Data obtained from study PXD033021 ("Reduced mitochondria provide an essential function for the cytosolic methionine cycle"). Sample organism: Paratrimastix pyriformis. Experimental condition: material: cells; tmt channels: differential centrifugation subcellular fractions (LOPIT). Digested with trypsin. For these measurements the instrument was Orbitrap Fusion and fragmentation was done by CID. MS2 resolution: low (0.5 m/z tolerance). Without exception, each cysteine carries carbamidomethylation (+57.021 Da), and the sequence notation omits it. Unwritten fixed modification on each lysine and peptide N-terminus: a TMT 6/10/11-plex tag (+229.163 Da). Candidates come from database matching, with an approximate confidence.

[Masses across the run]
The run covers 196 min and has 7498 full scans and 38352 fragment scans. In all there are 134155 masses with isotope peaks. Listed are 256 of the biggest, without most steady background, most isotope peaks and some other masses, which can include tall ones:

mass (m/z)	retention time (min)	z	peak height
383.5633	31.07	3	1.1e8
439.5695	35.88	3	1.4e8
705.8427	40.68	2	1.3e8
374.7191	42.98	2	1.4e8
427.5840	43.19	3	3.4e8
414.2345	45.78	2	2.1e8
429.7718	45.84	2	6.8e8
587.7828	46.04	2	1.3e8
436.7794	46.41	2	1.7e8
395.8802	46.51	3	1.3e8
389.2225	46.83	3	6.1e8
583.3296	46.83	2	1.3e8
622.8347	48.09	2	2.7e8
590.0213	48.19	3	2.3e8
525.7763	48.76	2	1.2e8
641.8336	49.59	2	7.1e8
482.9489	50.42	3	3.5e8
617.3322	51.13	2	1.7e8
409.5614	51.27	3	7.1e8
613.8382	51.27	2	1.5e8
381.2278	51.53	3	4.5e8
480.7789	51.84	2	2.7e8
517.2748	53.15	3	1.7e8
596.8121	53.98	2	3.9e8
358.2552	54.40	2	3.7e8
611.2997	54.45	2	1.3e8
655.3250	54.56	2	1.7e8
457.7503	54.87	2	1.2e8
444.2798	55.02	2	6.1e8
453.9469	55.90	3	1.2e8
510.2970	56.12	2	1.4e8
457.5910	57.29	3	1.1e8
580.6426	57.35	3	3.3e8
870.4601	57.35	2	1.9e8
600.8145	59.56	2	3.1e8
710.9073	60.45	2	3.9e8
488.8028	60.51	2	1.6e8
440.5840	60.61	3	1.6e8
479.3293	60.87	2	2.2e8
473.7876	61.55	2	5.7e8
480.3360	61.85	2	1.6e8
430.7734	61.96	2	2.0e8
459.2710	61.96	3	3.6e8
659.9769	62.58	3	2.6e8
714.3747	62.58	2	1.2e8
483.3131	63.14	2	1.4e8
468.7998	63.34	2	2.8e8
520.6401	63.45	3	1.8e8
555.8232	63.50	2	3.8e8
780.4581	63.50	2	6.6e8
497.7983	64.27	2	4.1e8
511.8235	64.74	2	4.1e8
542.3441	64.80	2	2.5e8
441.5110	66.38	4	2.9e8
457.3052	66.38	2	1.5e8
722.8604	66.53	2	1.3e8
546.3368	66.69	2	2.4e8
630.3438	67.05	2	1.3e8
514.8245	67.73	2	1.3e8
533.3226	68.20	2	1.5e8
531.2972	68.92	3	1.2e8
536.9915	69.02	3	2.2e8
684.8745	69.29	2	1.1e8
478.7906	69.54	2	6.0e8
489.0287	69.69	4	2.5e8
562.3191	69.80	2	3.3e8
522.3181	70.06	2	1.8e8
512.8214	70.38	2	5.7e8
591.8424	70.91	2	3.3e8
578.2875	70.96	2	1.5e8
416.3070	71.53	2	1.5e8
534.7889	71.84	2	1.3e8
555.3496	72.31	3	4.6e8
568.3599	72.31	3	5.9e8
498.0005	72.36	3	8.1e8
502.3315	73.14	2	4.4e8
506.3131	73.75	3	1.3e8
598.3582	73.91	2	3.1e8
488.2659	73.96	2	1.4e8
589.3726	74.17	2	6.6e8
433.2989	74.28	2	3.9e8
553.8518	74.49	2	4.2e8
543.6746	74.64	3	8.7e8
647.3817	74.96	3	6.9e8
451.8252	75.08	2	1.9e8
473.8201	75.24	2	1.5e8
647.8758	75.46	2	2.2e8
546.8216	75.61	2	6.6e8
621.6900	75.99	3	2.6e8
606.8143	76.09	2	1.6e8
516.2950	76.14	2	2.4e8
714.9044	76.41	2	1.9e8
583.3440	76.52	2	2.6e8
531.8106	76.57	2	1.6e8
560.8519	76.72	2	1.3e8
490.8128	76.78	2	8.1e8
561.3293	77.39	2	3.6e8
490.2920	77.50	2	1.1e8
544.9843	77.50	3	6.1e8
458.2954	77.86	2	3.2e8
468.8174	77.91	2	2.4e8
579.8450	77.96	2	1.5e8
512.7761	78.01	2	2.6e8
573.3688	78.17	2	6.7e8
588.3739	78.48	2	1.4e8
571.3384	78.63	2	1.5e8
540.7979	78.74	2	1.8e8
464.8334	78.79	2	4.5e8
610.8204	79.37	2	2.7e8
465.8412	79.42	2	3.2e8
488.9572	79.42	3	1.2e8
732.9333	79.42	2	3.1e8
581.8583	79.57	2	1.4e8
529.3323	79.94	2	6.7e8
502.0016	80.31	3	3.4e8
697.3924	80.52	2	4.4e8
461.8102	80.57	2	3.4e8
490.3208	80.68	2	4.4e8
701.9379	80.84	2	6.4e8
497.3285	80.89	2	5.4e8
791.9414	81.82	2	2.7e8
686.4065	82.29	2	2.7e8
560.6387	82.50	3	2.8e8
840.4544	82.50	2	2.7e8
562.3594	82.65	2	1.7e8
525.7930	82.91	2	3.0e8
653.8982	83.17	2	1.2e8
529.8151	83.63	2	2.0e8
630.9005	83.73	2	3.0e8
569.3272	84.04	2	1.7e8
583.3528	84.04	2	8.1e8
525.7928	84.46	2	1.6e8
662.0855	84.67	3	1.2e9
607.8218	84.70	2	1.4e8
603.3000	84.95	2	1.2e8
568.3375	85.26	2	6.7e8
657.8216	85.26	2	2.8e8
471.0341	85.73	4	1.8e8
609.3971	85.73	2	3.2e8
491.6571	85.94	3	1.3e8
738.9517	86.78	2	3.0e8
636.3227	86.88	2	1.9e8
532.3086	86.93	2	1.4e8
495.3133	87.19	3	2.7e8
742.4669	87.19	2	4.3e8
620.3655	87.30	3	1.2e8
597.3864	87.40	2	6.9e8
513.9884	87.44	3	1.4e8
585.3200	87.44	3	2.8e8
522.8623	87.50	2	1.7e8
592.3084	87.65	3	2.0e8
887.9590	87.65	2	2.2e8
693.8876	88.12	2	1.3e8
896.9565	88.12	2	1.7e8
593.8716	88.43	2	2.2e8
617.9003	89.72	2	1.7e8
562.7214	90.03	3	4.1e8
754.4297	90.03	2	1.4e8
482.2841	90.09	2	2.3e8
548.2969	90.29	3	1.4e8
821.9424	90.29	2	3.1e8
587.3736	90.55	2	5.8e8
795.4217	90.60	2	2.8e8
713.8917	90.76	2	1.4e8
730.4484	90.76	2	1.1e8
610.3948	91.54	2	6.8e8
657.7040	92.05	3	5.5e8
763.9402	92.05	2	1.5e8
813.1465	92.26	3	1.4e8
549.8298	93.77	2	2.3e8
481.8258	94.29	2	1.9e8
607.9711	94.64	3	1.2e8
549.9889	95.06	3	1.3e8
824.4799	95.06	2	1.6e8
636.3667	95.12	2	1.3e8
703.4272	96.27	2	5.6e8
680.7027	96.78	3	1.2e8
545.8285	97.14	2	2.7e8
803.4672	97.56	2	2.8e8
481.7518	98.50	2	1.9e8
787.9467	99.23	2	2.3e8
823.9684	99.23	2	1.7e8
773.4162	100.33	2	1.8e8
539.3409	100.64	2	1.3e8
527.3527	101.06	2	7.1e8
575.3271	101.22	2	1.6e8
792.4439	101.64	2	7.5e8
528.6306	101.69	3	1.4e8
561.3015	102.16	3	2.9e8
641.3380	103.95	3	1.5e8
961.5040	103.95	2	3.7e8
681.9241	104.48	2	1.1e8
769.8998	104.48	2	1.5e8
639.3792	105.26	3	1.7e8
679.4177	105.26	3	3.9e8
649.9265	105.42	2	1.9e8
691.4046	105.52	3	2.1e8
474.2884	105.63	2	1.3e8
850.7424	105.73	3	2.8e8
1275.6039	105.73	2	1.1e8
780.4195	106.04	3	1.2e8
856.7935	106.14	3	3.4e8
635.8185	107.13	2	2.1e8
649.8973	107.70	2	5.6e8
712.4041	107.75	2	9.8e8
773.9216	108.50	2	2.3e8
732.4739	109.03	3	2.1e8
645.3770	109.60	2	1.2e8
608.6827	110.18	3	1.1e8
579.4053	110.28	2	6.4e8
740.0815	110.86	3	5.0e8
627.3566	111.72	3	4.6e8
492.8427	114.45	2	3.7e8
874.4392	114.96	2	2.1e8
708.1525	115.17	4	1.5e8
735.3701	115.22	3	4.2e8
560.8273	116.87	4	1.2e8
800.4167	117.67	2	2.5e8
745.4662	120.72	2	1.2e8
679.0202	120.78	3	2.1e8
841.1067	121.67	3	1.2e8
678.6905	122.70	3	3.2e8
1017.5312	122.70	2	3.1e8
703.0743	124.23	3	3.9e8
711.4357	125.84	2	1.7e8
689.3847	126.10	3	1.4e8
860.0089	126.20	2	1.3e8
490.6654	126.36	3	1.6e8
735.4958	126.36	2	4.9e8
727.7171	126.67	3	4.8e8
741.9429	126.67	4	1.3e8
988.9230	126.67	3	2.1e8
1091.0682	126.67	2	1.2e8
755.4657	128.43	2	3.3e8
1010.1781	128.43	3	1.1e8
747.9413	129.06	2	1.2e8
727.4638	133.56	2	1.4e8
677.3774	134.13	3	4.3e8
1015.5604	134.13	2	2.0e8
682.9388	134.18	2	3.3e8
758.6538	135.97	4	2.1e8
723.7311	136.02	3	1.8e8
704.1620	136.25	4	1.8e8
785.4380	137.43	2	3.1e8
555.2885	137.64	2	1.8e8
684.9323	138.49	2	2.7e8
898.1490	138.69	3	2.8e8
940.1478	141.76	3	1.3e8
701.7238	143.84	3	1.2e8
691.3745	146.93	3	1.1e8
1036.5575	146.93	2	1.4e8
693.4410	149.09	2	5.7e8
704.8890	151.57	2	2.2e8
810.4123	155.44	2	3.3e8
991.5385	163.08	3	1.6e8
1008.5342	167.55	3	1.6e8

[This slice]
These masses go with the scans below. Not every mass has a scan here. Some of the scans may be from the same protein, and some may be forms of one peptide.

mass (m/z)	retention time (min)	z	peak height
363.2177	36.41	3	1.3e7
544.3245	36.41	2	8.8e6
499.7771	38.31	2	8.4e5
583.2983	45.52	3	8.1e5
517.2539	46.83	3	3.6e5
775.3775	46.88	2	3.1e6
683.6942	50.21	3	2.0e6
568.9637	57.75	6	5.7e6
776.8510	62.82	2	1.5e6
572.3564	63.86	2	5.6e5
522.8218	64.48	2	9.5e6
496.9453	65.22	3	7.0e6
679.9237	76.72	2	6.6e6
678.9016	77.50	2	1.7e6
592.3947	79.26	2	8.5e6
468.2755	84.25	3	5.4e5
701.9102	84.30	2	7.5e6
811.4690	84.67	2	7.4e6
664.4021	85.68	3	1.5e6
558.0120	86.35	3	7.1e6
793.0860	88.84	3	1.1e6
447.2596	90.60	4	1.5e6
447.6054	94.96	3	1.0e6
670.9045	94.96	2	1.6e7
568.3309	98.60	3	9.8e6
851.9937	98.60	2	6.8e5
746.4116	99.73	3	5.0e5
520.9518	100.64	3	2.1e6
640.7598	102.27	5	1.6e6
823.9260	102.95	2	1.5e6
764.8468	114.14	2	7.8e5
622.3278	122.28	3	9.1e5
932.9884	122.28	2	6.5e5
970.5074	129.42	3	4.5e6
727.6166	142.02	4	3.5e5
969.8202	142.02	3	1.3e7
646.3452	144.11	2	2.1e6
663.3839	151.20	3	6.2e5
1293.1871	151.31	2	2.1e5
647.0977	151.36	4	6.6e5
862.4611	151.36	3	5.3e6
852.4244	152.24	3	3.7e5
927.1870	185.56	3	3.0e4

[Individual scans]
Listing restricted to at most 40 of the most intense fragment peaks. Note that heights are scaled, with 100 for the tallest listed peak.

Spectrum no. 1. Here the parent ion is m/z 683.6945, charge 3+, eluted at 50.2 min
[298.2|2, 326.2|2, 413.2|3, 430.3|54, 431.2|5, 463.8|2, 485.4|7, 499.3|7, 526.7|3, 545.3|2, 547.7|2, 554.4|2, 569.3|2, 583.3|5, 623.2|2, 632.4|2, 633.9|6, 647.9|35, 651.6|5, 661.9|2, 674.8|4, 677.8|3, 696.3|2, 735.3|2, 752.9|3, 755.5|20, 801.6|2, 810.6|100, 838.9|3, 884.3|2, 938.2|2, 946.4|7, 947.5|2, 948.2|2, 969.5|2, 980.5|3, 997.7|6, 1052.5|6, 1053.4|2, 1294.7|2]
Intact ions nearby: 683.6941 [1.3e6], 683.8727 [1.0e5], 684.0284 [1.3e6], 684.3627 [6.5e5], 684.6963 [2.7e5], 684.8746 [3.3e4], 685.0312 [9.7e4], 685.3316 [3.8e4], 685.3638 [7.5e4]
Call: GRQPGSGGAPAEPLDGPTR [firm]
Protein: F-box domain-containing protein (PAPYR_180, A0ABQ8UV29)
Matched peaks:
413.2	y4-NH3
430.3	y4
431.2	y4+i
463.8	b8²⁺
499.3	b9²⁺
526.7	y10²⁺
545.3	y5
583.3	b11²⁺
647.9	b12²⁺
677.8	parent-H2O³⁺
696.3	b13²⁺
752.9	b14²⁺
755.5	y7
810.6	b15²⁺
838.9	b16²⁺
997.7	b9
1052.5	y10
1053.4	y10+i
1294.7	b12

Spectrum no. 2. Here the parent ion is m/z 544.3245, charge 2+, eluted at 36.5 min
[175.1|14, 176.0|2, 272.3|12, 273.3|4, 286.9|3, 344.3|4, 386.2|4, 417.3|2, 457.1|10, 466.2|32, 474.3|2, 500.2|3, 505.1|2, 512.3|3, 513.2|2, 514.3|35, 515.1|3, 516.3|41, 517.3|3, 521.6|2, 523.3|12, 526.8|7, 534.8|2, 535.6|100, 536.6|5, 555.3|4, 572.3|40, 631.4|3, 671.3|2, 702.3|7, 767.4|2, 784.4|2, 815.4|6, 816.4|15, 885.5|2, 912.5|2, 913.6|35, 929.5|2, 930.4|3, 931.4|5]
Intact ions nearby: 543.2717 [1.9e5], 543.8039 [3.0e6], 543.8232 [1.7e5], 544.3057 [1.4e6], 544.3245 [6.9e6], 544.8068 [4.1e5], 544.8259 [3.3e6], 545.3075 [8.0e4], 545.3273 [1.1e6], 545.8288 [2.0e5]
Call: RADVIER [good]
Protein: Plant auxin-responsive GH3 (PAPYR_1798, A0ABQ8UVT7)
Matched peaks:
175.1	y1
386.2	b1
417.3	y3
457.1	b2
516.3	y4
517.3	y4+i
535.6	parent-H2O²⁺
555.3	b3-NH3
572.3	b3
631.4	y5
671.3	b4
702.3	y6
767.4	b5-NH3
784.4	b5
913.6	b6

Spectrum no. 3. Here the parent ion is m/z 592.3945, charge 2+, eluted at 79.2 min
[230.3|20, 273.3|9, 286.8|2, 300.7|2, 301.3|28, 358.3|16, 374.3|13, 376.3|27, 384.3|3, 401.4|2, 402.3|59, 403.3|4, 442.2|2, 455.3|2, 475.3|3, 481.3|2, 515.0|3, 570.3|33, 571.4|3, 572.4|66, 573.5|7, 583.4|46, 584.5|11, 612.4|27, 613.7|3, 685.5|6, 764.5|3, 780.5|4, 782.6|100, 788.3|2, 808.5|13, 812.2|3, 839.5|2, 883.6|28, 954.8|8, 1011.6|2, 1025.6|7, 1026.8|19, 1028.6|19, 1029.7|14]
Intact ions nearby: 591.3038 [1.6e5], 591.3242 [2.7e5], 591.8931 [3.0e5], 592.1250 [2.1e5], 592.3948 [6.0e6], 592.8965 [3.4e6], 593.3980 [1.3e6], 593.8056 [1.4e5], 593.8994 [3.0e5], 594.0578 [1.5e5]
Call: ATPLPVK [firm]
Protein: non-specific serine/threonine protein kinase (PAPYR_7445, A0ABQ8UD33)
Matched peaks:
273.3	a1
301.3	b1
358.3	y1-H2O
374.3	a2
376.3	y1
384.3	b2-H2O
402.3	b2
403.3	b2+i
442.2	y6²⁺
475.3	y2
481.3	b3-H2O
572.4	y3
573.5	y3+i
583.4	parent-H2O²⁺
612.4	b4
685.5	y4
764.5	y5-H2O
780.5	a6
782.6	y5
808.5	b6
883.6	y6

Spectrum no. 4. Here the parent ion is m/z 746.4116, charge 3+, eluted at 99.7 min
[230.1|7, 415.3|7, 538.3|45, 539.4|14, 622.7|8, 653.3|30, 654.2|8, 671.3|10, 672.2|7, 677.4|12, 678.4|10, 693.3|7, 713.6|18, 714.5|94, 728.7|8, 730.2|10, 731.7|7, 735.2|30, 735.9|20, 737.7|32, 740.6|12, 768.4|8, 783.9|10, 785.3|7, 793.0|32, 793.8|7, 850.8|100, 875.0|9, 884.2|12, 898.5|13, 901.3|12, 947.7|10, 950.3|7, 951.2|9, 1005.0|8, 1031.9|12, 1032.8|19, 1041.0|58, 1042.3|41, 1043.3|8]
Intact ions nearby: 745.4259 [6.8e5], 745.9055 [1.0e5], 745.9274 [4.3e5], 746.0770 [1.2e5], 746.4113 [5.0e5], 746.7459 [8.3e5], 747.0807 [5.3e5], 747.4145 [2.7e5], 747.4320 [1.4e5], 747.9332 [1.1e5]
Call: NVVENVLKDDDTVYR [firm]
Protein: non-specific serine/threonine protein kinase (PAPYR_7445, A0ABQ8UD33)
Matched peaks:
415.3	a2
538.3	y4
539.4	y4+i
653.3	y5
671.3	b4
677.4	y9²⁺
735.2	b9²⁺
740.6	parent-H2O³⁺
768.4	y6
783.9	y11²⁺ or b10-H2O²⁺
785.3	b5
793.0	b10²⁺
850.8	b11²⁺
901.3	b12²⁺
947.7	y14²⁺
950.3	b13²⁺
1031.9	b14²⁺

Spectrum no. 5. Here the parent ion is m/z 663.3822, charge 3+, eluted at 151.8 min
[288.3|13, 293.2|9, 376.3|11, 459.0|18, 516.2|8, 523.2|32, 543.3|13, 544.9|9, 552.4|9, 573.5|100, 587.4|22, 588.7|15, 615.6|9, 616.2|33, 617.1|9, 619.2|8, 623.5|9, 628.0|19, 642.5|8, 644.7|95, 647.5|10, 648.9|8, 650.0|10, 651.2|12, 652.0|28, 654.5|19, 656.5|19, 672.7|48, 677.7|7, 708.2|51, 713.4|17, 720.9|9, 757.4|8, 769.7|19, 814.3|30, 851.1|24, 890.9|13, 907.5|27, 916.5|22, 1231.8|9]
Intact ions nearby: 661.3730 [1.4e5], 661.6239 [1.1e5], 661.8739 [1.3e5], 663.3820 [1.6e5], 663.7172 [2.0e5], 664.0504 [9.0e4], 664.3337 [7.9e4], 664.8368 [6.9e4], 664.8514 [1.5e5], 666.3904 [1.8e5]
Call: TLVLLM[Oxidation]EEGIAGDLLR [firm]
Protein: non-specific serine/threonine protein kinase (PAPYR_7445, A0ABQ8UD33)
Matched peaks:
288.3	y2
459.0	b6²⁺
516.2	y4
543.3	b3
573.5	y5
616.2	b9²⁺
644.7	y6
656.5	b4
672.7	b10²⁺
708.2	b11²⁺
757.4	y7
769.7	b5
851.1	b14²⁺
907.5	b15²⁺
916.5	b6
1231.8	b9

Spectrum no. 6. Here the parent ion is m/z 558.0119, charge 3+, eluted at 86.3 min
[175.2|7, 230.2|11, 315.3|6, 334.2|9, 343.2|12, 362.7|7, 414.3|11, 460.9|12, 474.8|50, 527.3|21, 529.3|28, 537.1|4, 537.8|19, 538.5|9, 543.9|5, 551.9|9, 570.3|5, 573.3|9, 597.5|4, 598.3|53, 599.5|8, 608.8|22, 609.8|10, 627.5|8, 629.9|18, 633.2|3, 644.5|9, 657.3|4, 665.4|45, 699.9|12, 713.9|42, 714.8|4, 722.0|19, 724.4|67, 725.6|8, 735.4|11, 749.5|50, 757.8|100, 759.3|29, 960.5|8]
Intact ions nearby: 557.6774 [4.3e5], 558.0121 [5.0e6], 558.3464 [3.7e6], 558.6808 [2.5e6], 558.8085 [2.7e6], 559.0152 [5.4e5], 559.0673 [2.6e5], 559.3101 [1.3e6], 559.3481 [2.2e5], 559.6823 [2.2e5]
Call: LALAPPRPGGGPLAR [firm]
Protein: F-box domain-containing protein (PAPYR_180, A0ABQ8UV29)
Matched peaks:
175.2	y1
315.3	a1
343.2	b1
362.7	y8²⁺
414.3	b2
474.8	b7²⁺
527.3	b3
537.8	y11²⁺
570.3	y6
573.3	y12²⁺
598.3	b4
599.5	b4+i
608.8	b11²⁺
629.9	y13²⁺
657.3	b12²⁺
665.4	y14²⁺
713.9	b13²⁺
724.4	y8
725.6	y8+i
749.5	b14²⁺
960.5	y10-NH3

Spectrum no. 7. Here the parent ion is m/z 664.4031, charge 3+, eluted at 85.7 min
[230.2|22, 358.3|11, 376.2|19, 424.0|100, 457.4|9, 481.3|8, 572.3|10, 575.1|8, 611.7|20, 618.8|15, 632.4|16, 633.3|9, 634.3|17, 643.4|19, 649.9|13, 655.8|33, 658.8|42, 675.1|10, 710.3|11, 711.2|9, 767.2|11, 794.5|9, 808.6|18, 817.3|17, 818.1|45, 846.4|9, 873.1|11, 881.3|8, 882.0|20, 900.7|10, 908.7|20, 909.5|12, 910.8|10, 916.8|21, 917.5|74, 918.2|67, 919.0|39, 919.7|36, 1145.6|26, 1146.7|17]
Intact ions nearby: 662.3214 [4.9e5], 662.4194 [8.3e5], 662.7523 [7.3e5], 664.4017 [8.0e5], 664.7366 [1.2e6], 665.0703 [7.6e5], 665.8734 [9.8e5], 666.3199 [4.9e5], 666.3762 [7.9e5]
Call: QTLALCNDLKK [firm]
Protein: Cation-chloride cotransporter (PAPYR_11835, A0ABQ8U6Q1)
Matched peaks:
358.3	b1 or y1-H2O
376.2	y1
424.0	y3²⁺
481.3	y4²⁺
572.3	b3
618.8	y6²⁺
643.4	b4
658.8	parent-H2O³⁺
675.1	y7²⁺
710.3	y8²⁺
767.2	y9²⁺
808.6	b10²⁺ or y10-H2O²⁺
846.4	y3
1145.6	b8
1146.7	b8+i

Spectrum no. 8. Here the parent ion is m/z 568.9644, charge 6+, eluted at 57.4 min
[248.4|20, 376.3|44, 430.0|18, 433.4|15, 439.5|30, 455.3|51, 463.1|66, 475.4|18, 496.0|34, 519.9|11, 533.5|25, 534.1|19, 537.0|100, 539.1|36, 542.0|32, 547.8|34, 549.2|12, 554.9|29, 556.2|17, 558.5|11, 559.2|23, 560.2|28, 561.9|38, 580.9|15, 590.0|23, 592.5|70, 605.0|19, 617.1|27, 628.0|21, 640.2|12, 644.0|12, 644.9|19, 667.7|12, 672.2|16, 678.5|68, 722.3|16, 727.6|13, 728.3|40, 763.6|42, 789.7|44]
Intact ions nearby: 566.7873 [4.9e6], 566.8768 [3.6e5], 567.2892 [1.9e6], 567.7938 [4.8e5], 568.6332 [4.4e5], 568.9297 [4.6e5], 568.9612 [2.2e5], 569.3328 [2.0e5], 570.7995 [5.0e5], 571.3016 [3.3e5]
Call: not identified

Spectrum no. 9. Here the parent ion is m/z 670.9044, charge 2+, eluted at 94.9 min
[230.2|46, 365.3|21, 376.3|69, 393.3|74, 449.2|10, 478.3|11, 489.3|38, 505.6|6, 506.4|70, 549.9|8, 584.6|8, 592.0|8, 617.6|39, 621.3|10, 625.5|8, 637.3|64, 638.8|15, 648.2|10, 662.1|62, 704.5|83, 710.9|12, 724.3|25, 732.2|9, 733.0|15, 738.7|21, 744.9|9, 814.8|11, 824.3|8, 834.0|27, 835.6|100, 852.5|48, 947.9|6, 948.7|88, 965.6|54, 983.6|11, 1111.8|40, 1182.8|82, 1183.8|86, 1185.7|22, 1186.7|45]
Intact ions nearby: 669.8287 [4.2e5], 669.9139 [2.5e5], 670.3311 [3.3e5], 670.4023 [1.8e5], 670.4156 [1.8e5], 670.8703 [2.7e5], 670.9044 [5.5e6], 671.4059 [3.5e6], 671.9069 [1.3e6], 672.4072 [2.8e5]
Call: YLMSQIK [firm]
Protein: Plant auxin-responsive GH3 (PAPYR_1798, A0ABQ8UVT7)
Matched peaks:
365.3	a1
376.3	y1
393.3	b1
478.3	a2
489.3	y2
506.4	b2
617.6	y3
637.3	b3
662.1	parent-H2O²⁺
704.5	y4
724.3	b4
835.6	y5
852.5	b5
948.7	y6
965.6	b6

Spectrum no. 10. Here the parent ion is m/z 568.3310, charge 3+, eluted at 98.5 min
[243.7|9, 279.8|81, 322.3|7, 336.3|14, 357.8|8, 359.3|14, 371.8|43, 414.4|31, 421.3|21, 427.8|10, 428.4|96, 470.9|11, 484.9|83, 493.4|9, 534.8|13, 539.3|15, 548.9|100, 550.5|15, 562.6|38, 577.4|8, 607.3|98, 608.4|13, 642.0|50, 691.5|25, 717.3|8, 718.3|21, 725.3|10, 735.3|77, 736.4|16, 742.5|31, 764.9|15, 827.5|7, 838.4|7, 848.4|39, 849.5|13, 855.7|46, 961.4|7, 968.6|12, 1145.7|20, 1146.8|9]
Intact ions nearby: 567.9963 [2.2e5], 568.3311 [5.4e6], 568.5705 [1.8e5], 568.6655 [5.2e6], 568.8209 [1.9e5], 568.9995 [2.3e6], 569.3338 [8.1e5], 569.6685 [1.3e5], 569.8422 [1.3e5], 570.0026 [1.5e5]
Call: RGDLAIIQGEVFR [firm]
Protein: non-specific serine/threonine protein kinase (PAPYR_7445, A0ABQ8UD33)
Matched peaks:
279.8	b3²⁺
322.3	y2
336.3	b4²⁺
359.3	y6-H2O²⁺
371.8	b5²⁺
421.3	y3
428.4	b6²⁺
484.9	b7²⁺
548.9	b8²⁺
550.5	y4
562.6	parent-H2O³⁺
577.4	b9²⁺
607.3	y5
608.4	y5+i
642.0	b10²⁺
691.5	b11²⁺
717.3	y6-H2O
718.3	y6-NH3
725.3	b5-NH3
735.3	y6
736.4	y6+i
742.5	b5
764.9	b12²⁺
838.4	b6-NH3
848.4	y7
849.5	y7+i
855.7	b6
961.4	y8
968.6	b7
1145.7	y10
1146.8	y10+i

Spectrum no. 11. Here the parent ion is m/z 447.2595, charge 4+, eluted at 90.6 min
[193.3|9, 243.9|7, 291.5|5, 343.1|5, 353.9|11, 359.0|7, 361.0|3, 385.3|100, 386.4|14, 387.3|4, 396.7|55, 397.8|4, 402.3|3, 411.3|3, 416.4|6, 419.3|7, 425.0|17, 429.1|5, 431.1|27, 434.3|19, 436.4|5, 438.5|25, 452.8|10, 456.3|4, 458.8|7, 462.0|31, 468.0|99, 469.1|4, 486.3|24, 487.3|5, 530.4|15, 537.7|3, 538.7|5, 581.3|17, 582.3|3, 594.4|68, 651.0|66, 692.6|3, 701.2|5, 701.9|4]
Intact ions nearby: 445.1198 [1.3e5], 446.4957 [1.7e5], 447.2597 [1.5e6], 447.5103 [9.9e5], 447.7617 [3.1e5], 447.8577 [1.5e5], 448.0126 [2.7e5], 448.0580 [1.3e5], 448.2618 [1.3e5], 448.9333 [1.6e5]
Call: VHDLHLDQLTPIR [good]
Protein: tRNA pseudouridine(55) synthase (PAPYR_1511, A0ABQ8UVR5)
Matched peaks:
193.3	y3²⁺
353.9	b7³⁺
385.3	y3
386.4	y3+i
396.7	b8³⁺
434.3	b9³⁺
438.5	a2
468.0	b10³⁺
486.3	y4
487.3	y4+i
530.4	b7²⁺
581.3	b3
594.4	b8²⁺
651.0	b9²⁺

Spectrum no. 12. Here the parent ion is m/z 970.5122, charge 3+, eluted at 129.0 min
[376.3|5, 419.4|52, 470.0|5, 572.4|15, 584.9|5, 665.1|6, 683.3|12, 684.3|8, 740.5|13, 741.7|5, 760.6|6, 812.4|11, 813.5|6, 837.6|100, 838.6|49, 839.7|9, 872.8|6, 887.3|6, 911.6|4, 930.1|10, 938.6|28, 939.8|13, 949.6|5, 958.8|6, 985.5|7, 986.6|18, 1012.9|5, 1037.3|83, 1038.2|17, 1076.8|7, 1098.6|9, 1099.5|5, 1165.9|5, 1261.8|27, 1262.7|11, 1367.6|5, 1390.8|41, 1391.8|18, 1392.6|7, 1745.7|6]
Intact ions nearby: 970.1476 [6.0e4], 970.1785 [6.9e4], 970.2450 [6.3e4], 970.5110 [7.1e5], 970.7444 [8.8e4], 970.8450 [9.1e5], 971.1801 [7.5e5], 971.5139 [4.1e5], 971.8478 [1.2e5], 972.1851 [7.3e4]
Call: VEPDAEDLYEPDAAGGLTPPAPVK [good]
Protein: Cation-chloride cotransporter (PAPYR_11835, A0ABQ8U6Q1)
Matched peaks:
376.3	y1
419.4	y6²⁺
470.0	y7²⁺
572.4	y3
740.5	y5
741.7	y5+i
760.6	y14²⁺
837.6	y6
838.6	y6+i
872.8	b14²⁺
930.1	b16²⁺
938.6	y7
985.5	b7
986.6	b17²⁺
1037.3	b18²⁺
1098.6	b8
1099.5	b8+i
1165.9	y10
1261.8	b9
1262.7	b9+i
1390.8	b10
1391.8	b10+i

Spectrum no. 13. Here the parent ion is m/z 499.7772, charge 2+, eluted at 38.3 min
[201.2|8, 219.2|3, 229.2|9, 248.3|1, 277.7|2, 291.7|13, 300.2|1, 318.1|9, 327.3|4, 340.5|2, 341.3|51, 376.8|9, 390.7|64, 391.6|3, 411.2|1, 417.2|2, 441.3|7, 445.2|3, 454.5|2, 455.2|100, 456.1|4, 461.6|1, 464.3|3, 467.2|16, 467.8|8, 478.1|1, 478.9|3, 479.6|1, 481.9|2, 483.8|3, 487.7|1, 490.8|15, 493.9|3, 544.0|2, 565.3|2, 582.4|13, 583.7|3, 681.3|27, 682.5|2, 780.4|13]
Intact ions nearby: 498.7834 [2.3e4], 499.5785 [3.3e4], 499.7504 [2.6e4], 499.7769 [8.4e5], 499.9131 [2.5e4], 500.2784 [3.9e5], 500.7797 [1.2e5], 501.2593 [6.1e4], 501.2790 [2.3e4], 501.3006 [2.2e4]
Call: SQHVVEA [good]
Protein: Emopamil-binding protein (PAPYR_9597, A0ABQ8UDK0)
Matched peaks:
219.2	y2
277.7	y5²⁺
318.1	y3
341.3	b4²⁺
390.7	b5²⁺
445.2	b2
455.2	b6²⁺
490.8	parent-H2O²⁺
565.3	b3-NH3
582.4	b3
681.3	b4
780.4	b5

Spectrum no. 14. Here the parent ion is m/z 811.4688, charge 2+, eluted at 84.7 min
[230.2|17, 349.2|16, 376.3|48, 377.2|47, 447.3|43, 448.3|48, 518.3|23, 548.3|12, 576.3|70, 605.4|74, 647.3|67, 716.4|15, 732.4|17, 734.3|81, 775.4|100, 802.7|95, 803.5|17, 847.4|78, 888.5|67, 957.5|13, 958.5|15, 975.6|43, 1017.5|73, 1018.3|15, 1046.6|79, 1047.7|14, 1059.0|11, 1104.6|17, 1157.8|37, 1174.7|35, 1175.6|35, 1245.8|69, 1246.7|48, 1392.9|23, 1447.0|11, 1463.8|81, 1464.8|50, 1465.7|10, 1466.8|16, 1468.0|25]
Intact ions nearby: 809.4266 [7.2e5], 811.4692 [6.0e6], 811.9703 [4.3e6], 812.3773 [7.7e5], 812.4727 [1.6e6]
Call: FAQAQIESAAK [firm]
Protein: F-box domain-containing protein (PAPYR_180, A0ABQ8UV29)
Matched peaks:
349.2	a1
376.3	y1
447.3	y2
448.3	b2
518.3	y3
548.3	a3
576.3	b3
605.4	y4
647.3	b4
716.4	y5-H2O
734.3	y5
775.4	b5
802.7	parent-H2O²⁺
847.4	y6
888.5	b6
957.5	y7-H2O
958.5	y7-NH3
975.6	y7
1017.5	b7
1046.6	y8
1047.7	y8+i
1104.6	b8
1174.7	y9
1245.8	y10

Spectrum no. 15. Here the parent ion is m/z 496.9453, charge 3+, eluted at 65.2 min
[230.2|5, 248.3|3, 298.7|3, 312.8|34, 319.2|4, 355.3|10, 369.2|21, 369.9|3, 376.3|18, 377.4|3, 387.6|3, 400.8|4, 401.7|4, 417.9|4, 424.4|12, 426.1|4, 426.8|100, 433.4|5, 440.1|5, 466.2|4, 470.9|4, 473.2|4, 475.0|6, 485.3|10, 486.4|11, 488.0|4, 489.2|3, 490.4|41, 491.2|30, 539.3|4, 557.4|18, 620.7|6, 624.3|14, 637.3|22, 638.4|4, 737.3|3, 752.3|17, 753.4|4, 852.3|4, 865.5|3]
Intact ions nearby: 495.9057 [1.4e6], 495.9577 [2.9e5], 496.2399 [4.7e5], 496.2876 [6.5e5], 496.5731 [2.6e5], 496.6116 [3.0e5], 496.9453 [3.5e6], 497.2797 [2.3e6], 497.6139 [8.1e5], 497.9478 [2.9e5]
Call: GHAEIDFNK [firm]
Protein: Fe-hydrogenase (PAPYR_8158, A0ABQ8UGQ1)
Matched peaks:
248.3	b3²⁺
312.8	b4²⁺
319.2	y3²⁺
369.2	b5²⁺
376.3	y1
377.4	y1+i
424.4	y5-H2O²⁺ or b2
426.8	b6²⁺
433.4	y5²⁺
490.4	y2
557.4	b8²⁺
624.3	b4
637.3	y3
638.4	y3+i
737.3	b5
752.3	y4
753.4	y4+i
852.3	b6
865.5	y5

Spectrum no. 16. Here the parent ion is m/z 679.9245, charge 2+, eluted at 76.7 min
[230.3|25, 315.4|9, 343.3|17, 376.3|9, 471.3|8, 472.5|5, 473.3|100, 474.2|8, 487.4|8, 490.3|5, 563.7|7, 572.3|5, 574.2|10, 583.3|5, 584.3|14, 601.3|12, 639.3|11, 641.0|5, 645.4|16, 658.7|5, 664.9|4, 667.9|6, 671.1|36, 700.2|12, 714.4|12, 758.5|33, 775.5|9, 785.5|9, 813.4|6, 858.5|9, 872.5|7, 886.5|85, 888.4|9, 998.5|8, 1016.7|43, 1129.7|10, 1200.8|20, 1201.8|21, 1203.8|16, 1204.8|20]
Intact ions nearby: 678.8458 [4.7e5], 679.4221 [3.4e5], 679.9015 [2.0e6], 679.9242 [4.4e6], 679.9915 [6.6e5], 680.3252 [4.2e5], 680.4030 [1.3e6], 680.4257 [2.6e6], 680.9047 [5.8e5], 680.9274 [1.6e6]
Call: IGSSALQPK [firm]
Protein: Cation-chloride cotransporter (PAPYR_11835, A0ABQ8U6Q1)
Matched peaks:
315.4	a1
343.3	b1
376.3	y1
471.3	y7-H2O²⁺
473.3	y2
474.2	y2+i
487.4	b3
574.2	b4
583.3	y3-H2O
584.3	y3-NH3
601.3	y3
645.4	b5
671.1	parent-H2O²⁺
714.4	y4
758.5	b6
785.5	y5
858.5	a7
872.5	y6
886.5	b7
998.5	y8-H2O
1016.7	y8

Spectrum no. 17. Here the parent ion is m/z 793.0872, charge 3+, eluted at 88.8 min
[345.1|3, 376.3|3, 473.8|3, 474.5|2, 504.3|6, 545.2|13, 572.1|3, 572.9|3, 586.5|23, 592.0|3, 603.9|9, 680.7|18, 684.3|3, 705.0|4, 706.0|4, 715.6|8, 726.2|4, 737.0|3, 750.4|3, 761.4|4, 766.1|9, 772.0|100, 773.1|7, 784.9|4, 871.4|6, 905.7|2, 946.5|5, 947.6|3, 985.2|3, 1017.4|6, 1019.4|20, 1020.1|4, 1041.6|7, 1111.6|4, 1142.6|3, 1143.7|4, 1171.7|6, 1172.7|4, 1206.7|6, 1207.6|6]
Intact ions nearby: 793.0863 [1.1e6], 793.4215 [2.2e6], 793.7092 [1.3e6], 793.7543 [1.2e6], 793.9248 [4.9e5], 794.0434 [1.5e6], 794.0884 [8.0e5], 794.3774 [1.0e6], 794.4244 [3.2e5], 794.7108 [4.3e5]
Call: DKPFPQPGM[Oxidation]TVIGEACR [good]
Protein: Fe-hydrogenase (PAPYR_8158, A0ABQ8UGQ1)
Matched peaks:
345.1	b1
473.8	b4²⁺
586.5	b6²⁺
603.9	y11²⁺
737.0	b9²⁺
946.5	b4
947.6	b4+i
1171.7	b6
1172.7	b6+i
1206.7	y11

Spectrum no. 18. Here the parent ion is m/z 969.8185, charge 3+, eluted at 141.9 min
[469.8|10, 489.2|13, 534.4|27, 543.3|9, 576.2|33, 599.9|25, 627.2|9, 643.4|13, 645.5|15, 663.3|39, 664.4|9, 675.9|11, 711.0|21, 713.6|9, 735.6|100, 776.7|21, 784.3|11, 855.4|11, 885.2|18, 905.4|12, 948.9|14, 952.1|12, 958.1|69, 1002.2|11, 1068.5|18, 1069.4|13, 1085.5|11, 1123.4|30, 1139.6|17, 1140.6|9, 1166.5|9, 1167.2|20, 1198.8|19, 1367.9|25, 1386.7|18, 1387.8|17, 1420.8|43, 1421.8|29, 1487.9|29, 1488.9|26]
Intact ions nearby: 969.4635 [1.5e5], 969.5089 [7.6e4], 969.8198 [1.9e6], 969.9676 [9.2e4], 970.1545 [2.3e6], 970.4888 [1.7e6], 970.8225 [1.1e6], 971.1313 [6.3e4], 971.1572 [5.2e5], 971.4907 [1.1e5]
Call: DNPDIATELSTTPLAAYELSSDQAR [firm]
Protein: Plant auxin-responsive GH3 (PAPYR_1798, A0ABQ8UVT7)
Matched peaks:
489.2	y4
576.2	y5
643.4	a4 or b10²⁺
663.3	y6
664.4	y6+i
711.0	y13²⁺
735.6	b12-H2O²⁺
776.7	y7
855.4	b6 or y16²⁺
885.2	b15²⁺
905.4	y8
1002.2	b17²⁺
1068.5	y9
1069.4	y9+i
1085.5	b8
1123.4	b19²⁺
1139.6	y10
1140.6	y10+i
1166.5	b20²⁺
1198.8	b9
1386.7	b11
1387.8	b11+i
1420.8	y13
1421.8	y13+i
1487.9	b12
1488.9	b12+i

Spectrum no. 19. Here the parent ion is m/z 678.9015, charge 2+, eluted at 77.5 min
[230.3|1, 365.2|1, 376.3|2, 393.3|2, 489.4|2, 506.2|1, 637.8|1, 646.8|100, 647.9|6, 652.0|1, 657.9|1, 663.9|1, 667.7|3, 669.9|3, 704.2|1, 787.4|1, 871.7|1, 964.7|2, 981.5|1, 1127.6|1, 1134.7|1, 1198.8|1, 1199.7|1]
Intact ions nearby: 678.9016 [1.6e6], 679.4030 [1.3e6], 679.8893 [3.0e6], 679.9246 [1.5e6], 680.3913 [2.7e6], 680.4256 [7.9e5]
Call: YLM[Oxidation]SQIK [good]
Protein: Plant auxin-responsive GH3 (PAPYR_1798, A0ABQ8UVT7)
Matched peaks:
376.3	y1
669.9	parent-H2O²⁺
981.5	b6

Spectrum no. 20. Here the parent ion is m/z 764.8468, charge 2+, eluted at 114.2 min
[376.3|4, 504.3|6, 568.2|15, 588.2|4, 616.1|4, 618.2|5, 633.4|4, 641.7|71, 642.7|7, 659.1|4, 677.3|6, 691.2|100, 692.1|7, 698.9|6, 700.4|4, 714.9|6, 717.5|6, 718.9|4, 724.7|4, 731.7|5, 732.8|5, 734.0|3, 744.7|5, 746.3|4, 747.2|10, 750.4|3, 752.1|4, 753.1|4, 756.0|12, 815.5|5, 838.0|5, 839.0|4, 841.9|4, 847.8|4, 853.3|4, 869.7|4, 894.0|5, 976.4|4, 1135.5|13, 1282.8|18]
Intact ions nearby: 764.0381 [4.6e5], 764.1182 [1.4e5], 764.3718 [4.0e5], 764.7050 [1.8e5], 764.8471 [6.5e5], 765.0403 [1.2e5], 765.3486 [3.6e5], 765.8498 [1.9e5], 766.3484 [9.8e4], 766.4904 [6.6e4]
Call: VAGMECEEFVE [good]
Protein: Fe-hydrogenase (PAPYR_8158, A0ABQ8UGQ1)
Matched peaks:
376.3	y3-H2O
588.2	b4
717.5	b5
756.0	parent-H2O²⁺
1135.5	b8
1282.8	b9

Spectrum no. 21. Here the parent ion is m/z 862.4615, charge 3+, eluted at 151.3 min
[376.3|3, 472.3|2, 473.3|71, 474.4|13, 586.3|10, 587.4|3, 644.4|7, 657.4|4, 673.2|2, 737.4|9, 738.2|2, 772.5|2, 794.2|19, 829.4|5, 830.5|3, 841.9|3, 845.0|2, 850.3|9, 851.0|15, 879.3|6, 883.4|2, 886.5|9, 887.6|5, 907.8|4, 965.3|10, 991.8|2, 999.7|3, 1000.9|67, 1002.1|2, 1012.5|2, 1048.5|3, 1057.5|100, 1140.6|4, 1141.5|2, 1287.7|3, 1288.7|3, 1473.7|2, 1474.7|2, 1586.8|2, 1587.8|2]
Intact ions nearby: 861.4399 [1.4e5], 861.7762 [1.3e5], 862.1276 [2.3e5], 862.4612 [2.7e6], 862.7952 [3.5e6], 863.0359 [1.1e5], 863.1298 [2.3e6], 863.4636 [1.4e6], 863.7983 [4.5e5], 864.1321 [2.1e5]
Call: YQQSFEQFGELLGGDALPK [firm]
Protein: non-specific serine/threonine protein kinase (PAPYR_7445, A0ABQ8UD33)
Matched peaks:
376.3	y1
473.3	y2
474.4	y2+i
586.3	y3
587.4	y3+i
644.4	b8²⁺
657.4	y4
737.4	b10²⁺
772.5	y5
794.2	b11²⁺
829.4	y6
830.5	y6+i
850.3	b12²⁺
879.3	b13²⁺
883.4	b5
886.5	y7
887.6	y7+i
907.8	b14²⁺
965.3	b15²⁺
999.7	y8
1000.9	b16²⁺
1012.5	b6
1140.6	b7
1141.5	b7+i
1287.7	b8
1288.7	b8+i
1473.7	b10
1474.7	b10+i
1586.8	b11

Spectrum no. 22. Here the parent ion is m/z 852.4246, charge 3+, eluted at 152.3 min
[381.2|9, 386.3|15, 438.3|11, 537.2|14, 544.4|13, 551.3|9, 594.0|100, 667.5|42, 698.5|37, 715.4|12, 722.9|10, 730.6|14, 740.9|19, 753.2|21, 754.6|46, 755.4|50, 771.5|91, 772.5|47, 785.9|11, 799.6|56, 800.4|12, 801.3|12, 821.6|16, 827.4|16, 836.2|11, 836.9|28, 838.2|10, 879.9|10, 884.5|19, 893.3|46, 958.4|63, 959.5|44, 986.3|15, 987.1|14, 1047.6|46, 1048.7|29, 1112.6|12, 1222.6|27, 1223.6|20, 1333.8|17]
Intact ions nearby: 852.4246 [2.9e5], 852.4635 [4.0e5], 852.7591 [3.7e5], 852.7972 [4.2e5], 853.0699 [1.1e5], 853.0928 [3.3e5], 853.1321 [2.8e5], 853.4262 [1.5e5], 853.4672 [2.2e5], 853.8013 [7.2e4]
Call: AATAWAGSQLFPQQATMQGTNF [good]
Protein: Fe-hydrogenase (PAPYR_8158, A0ABQ8UGQ1)
Matched peaks:
381.2	y3
438.3	y4
544.4	b4
594.0	b10²⁺
667.5	b11²⁺
730.6	b5
879.9	b15²⁺
1222.6	y11
1223.6	y11+i
1333.8	b11

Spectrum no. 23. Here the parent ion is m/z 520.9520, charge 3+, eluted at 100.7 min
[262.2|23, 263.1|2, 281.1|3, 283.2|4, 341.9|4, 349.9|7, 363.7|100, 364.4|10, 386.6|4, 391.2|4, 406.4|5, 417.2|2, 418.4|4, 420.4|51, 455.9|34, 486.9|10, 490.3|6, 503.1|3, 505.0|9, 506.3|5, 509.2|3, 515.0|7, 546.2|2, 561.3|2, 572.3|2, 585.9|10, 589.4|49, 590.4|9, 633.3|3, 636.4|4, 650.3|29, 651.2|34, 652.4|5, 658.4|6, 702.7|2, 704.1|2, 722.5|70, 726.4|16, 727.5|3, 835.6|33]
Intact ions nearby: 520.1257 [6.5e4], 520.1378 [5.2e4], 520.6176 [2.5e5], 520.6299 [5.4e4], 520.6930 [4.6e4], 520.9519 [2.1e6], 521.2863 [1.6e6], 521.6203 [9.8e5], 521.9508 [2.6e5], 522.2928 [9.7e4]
Call: IFVHLAEMESR [firm]
Protein: F-box domain-containing protein (PAPYR_180, A0ABQ8UV29)
Matched peaks:
262.2	y2
363.7	b4²⁺
391.2	y3
418.4	y7²⁺
420.4	b5²⁺
455.9	b6²⁺
486.9	y8²⁺
490.3	b2
561.3	a3
585.9	b8²⁺
589.4	b3
590.4	b3+i
650.3	b9²⁺
651.2	y5
652.4	y5+i
722.5	y6
726.4	b4
727.5	b4+i
835.6	y7

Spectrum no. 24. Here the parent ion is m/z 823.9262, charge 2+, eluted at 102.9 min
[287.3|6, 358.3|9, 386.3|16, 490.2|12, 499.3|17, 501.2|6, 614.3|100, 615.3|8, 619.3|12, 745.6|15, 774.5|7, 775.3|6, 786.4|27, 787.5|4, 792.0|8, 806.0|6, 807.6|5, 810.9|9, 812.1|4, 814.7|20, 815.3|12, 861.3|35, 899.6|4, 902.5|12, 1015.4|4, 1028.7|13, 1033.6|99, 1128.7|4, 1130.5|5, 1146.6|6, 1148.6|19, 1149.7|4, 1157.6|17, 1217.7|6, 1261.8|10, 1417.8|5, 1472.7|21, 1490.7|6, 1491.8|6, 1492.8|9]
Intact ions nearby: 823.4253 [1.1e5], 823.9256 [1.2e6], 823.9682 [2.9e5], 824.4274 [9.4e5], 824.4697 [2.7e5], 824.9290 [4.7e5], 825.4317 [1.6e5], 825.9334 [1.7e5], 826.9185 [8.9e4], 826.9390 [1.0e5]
Call: GVLN[Deamidated]GDIEESIDR [firm]
Protein: Fe-hydrogenase (PAPYR_8158, A0ABQ8UGQ1)
Matched peaks:
287.3	b1
358.3	a2
386.3	b2
490.2	y4
499.3	b3
614.3	b4
615.3	b4+i
619.3	y5
786.4	b6
787.5	b6+i
814.7	parent-H2O²⁺
861.3	y7
899.6	b7
1015.4	y9-H2O
1028.7	b8
1033.6	y9
1130.5	y10-H2O
1148.6	y10
1149.7	y10+i
1157.6	b9
1261.8	y11
1472.7	b12

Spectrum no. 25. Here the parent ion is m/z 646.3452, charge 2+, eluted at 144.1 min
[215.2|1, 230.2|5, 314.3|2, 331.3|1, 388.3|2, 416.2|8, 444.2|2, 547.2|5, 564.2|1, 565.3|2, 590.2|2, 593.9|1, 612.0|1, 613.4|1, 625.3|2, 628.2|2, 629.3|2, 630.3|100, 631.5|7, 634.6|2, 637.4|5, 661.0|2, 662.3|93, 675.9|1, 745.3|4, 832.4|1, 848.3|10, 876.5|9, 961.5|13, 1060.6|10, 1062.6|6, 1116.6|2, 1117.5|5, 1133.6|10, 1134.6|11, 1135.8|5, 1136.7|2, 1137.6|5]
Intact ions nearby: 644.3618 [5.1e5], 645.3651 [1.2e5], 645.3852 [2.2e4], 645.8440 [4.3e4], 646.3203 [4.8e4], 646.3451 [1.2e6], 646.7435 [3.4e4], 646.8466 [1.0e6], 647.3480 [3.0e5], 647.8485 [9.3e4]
Call: WMDWLVGR [firm]
Protein: F-box domain-containing protein (PAPYR_180, A0ABQ8UV29)
Matched peaks:
388.3	a1
416.2	b1
547.2	b2
630.3	y5
631.5	y5+i
637.4	parent-H2O²⁺
662.3	b3
745.3	y6
848.3	b4
876.5	y7
961.5	b5
1060.6	b6
1117.5	b7

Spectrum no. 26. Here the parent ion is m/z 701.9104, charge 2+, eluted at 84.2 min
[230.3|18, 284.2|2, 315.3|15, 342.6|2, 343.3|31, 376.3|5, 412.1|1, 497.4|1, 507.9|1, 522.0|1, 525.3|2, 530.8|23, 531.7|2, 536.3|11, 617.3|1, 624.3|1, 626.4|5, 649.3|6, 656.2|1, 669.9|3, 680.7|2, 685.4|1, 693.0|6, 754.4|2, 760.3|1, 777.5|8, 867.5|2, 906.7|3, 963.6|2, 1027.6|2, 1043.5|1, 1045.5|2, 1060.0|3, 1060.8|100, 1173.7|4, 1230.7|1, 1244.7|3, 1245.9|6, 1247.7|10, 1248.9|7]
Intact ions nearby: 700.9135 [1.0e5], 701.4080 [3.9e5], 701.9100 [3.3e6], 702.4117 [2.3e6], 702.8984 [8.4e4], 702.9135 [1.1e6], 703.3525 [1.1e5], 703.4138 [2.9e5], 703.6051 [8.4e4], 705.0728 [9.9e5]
Call: LPGEQLCK [firm]
Protein: non-specific serine/threonine protein kinase (PAPYR_7445, A0ABQ8UD33)
Matched peaks:
315.3	a1
343.3	b1
376.3	y1
497.4	b3
530.8	y7²⁺
536.3	y2
626.4	b4
649.3	y3
693.0	parent-H2O²⁺
754.4	b5
777.5	y4
867.5	b6
906.7	y5
963.6	y6
1027.6	b7
1060.8	y7

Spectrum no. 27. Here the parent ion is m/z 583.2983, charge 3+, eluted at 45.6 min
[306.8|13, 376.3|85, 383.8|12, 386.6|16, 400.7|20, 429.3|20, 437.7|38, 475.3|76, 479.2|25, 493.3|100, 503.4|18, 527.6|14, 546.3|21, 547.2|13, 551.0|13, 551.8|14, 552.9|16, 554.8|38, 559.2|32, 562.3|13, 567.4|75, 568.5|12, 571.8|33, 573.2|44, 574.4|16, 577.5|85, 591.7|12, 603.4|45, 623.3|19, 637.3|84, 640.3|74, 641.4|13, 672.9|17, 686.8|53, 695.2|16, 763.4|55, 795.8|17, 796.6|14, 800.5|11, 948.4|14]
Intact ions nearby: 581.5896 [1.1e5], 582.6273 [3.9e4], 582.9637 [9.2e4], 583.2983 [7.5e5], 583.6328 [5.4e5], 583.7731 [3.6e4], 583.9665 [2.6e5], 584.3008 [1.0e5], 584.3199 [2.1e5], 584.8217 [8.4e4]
Call: CIHCGQCQVK [firm]
Protein: Fe-hydrogenase (PAPYR_8158, A0ABQ8UGQ1)
Matched peaks:
376.3	y1
400.7	b4²⁺
429.3	b5²⁺
475.3	y2 or a2
493.3	b6²⁺
503.4	b2
554.8	y7²⁺
573.2	b7²⁺
577.5	parent-H2O³⁺
603.4	y3
623.3	y8²⁺
637.3	b8²⁺
640.3	b3
641.4	b3+i
686.8	b9²⁺
763.4	y4
800.5	b4
948.4	y6

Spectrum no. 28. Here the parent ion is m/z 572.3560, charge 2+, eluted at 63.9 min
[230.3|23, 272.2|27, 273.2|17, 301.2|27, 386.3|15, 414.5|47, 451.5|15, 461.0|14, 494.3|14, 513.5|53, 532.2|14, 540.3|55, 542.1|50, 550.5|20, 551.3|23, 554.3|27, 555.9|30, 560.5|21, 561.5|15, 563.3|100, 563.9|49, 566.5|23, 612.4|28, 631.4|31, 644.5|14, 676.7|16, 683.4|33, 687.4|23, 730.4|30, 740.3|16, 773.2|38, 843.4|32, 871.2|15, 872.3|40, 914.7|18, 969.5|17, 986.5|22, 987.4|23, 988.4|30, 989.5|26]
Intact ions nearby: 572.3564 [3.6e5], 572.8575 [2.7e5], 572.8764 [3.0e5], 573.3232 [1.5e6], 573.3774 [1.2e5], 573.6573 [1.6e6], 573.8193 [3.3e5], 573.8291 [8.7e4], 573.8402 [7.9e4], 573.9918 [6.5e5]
Call: ALVVAGTQR [firm]
Protein: OTU domain-containing protein (PAPYR_3711, A0ABQ8ULB9)
Matched peaks:
301.2	b1
386.3	a2 or y3-H2O
414.5	b2
461.0	y4
513.5	b3
532.2	y5
563.3	parent-H2O²⁺
612.4	b4
631.4	y6
683.4	b5
730.4	y7
843.4	y8
969.5	b8

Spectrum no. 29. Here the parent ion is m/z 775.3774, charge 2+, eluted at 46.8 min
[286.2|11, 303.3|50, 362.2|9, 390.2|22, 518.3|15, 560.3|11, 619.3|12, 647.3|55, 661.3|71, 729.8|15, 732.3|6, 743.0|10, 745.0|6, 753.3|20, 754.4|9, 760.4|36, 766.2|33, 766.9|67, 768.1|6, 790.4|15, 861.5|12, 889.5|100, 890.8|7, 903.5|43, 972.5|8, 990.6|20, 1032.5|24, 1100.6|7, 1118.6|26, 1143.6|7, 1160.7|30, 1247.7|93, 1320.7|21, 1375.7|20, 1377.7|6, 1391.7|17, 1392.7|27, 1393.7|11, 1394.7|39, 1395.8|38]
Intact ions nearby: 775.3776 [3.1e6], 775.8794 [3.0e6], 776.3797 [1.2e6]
Call: CQELETQEQR [firm]
Protein: non-specific serine/threonine protein kinase (PAPYR_7445, A0ABQ8UD33)
Matched peaks:
286.2	y2-NH3
303.3	y2
362.2	a1
390.2	b1
518.3	b2
560.3	y4
619.3	a3
647.3	b3
661.3	y5
732.3	a4
760.4	b4
766.2	parent-H2O²⁺
790.4	y6
861.5	a5
889.5	b5
903.5	y7
972.5	b6-H2O
990.6	b6
1032.5	y8
1100.6	b7-H2O
1118.6	b7
1143.6	y9-NH3
1160.7	y9
1247.7	b8
1375.7	b9

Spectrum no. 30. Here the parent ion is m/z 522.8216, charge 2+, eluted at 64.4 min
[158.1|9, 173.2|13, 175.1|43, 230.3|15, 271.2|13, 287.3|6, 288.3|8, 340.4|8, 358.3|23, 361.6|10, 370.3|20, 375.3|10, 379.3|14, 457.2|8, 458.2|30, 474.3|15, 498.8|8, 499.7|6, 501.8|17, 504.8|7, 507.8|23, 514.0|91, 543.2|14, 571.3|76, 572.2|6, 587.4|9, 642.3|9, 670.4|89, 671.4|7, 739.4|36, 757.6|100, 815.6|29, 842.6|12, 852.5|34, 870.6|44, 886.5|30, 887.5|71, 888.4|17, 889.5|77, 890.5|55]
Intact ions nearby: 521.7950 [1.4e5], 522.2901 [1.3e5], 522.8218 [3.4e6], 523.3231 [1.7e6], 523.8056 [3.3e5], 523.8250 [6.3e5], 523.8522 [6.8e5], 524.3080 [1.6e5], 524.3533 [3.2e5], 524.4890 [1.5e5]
Call: GGNIVSIR [firm]
Protein: non-specific serine/threonine protein kinase (PAPYR_7445, A0ABQ8UD33)
Matched peaks:
158.1	y1-NH3
175.1	y1
271.2	y2-NH3
287.3	b1
288.3	y2
358.3	y3-NH3
375.3	y3
457.2	y4-NH3
458.2	b3
474.3	y4
514.0	parent-H2O²⁺
571.3	b4
572.2	b4+i
587.4	y5
670.4	b5
671.4	b5+i
739.4	b6-H2O
757.6	b6
842.6	a7
852.5	b7-H2O
870.6	b7

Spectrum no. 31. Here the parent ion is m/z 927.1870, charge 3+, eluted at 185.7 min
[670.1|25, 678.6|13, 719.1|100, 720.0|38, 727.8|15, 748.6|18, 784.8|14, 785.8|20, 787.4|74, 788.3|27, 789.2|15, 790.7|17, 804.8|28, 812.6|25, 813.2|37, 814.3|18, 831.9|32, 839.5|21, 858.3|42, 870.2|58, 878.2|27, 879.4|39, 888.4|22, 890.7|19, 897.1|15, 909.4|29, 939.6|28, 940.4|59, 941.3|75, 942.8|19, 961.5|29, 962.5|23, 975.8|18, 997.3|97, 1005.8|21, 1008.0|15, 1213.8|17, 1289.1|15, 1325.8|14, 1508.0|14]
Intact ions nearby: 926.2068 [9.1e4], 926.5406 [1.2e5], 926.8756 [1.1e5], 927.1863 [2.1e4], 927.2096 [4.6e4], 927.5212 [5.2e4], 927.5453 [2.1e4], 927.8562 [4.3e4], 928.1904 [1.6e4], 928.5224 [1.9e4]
Call: EAVDQILATGTSVFLFAPGWAK [tentative]; alternatively PFTPDTLNRNAEPTLRPGTALLR [speculative]
The evidence is split between these peptides.
Protein: Cytosolic endo-beta-N-acetylglucosaminidase 2 (PAPYR_643, A0ABQ8UX03), if the peptide is right
Matched peaks (first sequence):
787.4	y5
788.3	y5+i
831.9	b14²⁺
858.3	y6
888.4	b15²⁺
961.5	b16²⁺
997.3	b17²⁺

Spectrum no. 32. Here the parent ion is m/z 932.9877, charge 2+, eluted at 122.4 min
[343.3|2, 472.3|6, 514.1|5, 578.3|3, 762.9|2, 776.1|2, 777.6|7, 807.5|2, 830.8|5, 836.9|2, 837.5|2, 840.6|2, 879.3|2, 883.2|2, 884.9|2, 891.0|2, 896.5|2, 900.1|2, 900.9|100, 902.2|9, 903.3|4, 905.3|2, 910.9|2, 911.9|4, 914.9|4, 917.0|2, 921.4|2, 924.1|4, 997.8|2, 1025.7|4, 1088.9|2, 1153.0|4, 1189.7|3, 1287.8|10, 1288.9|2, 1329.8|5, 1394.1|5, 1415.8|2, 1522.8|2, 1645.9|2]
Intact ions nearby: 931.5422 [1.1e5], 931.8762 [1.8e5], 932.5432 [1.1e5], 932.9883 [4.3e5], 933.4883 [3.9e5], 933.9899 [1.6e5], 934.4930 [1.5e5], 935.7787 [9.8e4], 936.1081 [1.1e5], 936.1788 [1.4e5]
Call: IEPTLLEFDQQM[Oxidation]R [good]
Protein: G10 protein (PAPYR_7700, A0ABQ8UCG4)
Matched peaks:
343.3	b1
472.3	b2
578.3	y4
924.1	parent-H2O²⁺
1025.7	b7
1287.8	b9
1288.9	b9+i
1415.8	b10
1522.8	y12

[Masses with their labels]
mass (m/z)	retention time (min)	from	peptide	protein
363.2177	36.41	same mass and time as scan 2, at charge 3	RADVIER	Plant auxin-responsive GH3 (A0ABQ8UVT7)
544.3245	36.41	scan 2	RADVIER	Plant auxin-responsive GH3 (A0ABQ8UVT7)
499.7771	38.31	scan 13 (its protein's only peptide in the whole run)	SQHVVEA	Emopamil-binding protein (A0ABQ8UDK0) (rests on one peptide)
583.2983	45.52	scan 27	CIHCGQCQVK	Fe-hydrogenase (A0ABQ8UGQ1)
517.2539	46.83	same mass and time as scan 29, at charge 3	CQELETQEQR	non-specific serine/threonine protein kinase (A0ABQ8UD33)
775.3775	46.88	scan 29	CQELETQEQR	non-specific serine/threonine protein kinase (A0ABQ8UD33)
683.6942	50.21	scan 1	GRQPGSGGAPAEPLDGPTR	F-box domain-containing protein (A0ABQ8UV29)
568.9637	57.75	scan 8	no label	-
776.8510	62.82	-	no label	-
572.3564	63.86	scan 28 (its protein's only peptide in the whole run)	ALVVAGTQR	OTU domain-containing protein (A0ABQ8ULB9) (rests on one peptide)
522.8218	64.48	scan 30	GGNIVSIR	non-specific serine/threonine protein kinase (A0ABQ8UD33)
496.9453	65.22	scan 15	GHAEIDFNK	Fe-hydrogenase (A0ABQ8UGQ1)
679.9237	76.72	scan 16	IGSSALQPK	Cation-chloride cotransporter (A0ABQ8U6Q1)
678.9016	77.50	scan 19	YLM[Oxidation]SQIK	Plant auxin-responsive GH3 (A0ABQ8UVT7)
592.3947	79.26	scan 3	ATPLPVK	non-specific serine/threonine protein kinase (A0ABQ8UD33)
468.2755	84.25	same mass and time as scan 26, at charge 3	LPGEQLCK	non-specific serine/threonine protein kinase (A0ABQ8UD33)
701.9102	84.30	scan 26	LPGEQLCK	non-specific serine/threonine protein kinase (A0ABQ8UD33)
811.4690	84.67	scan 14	FAQAQIESAAK	F-box domain-containing protein (A0ABQ8UV29)
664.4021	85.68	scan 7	QTLALCNDLKK	Cation-chloride cotransporter (A0ABQ8U6Q1)
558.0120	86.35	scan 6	LALAPPRPGGGPLAR	F-box domain-containing protein (A0ABQ8UV29)
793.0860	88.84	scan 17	DKPFPQPGM[Oxidation]TVIGEACR	Fe-hydrogenase (A0ABQ8UGQ1)
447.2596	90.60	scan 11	VHDLHLDQLTPIR	tRNA pseudouridine(55) synthase (A0ABQ8UVR5)
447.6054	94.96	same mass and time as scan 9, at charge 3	YLMSQIK	Plant auxin-responsive GH3 (A0ABQ8UVT7)
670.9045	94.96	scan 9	YLMSQIK	Plant auxin-responsive GH3 (A0ABQ8UVT7)
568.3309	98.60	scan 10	RGDLAIIQGEVFR	non-specific serine/threonine protein kinase (A0ABQ8UD33)
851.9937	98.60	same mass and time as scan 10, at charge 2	RGDLAIIQGEVFR	non-specific serine/threonine protein kinase (A0ABQ8UD33)
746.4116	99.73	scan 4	NVVENVLKDDDTVYR	non-specific serine/threonine protein kinase (A0ABQ8UD33)
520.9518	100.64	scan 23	IFVHLAEMESR	F-box domain-containing protein (A0ABQ8UV29)
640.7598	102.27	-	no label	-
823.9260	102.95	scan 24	GVLN[Deamidated]GDIEESIDR	Fe-hydrogenase (A0ABQ8UGQ1)
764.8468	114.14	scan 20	VAGMECEEFVE	Fe-hydrogenase (A0ABQ8UGQ1)
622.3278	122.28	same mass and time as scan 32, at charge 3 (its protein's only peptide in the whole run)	IEPTLLEFDQQM[Oxidation]R	G10 protein (A0ABQ8UCG4) (rests on one peptide)
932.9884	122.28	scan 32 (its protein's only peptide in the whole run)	IEPTLLEFDQQM[Oxidation]R	G10 protein (A0ABQ8UCG4) (rests on one peptide)
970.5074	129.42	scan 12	VEPDAEDLYEPDAAGGLTPPAPVK	Cation-chloride cotransporter (A0ABQ8U6Q1)
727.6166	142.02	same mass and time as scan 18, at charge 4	DNPDIATELSTTPLAAYELSSDQAR	Plant auxin-responsive GH3 (A0ABQ8UVT7)
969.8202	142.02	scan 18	DNPDIATELSTTPLAAYELSSDQAR	Plant auxin-responsive GH3 (A0ABQ8UVT7)
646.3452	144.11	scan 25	WMDWLVGR	F-box domain-containing protein (A0ABQ8UV29)
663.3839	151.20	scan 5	TLVLLM[Oxidation]EEGIAGDLLR	non-specific serine/threonine protein kinase (A0ABQ8UD33)
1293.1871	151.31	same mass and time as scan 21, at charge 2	YQQSFEQFGELLGGDALPK	non-specific serine/threonine protein kinase (A0ABQ8UD33)
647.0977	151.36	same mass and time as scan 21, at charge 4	YQQSFEQFGELLGGDALPK	non-specific serine/threonine protein kinase (A0ABQ8UD33)
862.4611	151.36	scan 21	YQQSFEQFGELLGGDALPK	non-specific serine/threonine protein kinase (A0ABQ8UD33)
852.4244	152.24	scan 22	AATAWAGSQLFPQQATMQGTNF	Fe-hydrogenase (A0ABQ8UGQ1)
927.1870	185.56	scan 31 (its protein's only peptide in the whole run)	EAVDQILATGTSVFLFAPGWAK (uncertain)	Cytosolic endo-beta-N-acetylglucosaminidase 2 (A0ABQ8UX03), if the peptide is right (rests on one peptide)

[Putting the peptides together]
- Scans 1, 6, 14, 23 and 25: 5 peptides of F-box domain-containing protein (PAPYR_180, A0ABQ8UV29). These scans cover residues 927-945, 1122-1129, 1270-1280, 1353-1367 and 1583-1593 of its 2079 residues.
- Scans 2, 9, 18 and 19: 3 peptides of Plant auxin-responsive GH3 (PAPYR_1798, A0ABQ8UVT7). These scans cover residues 50-56, 192-216 and 292-298 of its 621 residues.
- Scans 3, 4, 5, 10, 21, 26, 29 and 30: 8 peptides of non-specific serine/threonine protein kinase (PAPYR_7445, A0ABQ8UD33). These scans cover residues 365-377, 441-456, 820-838, 939-948, 988-994, 1012-1026, 1088-1095 and 1107-1114 of its 1125 residues.
- Scans 7, 12 and 16: 3 peptides of Cation-chloride cotransporter (PAPYR_11835, A0ABQ8U6Q1). These scans cover residues 405-428, 631-639 and 649-659 of its 1168 residues.
- Scans 15, 17, 20, 22, 24 and 27: 6 peptides of Fe-hydrogenase (PAPYR_8158, A0ABQ8UGQ1). These scans cover residues 23-35, 93-109, 190-208, 274-284 and 382-403 of its 592 residues.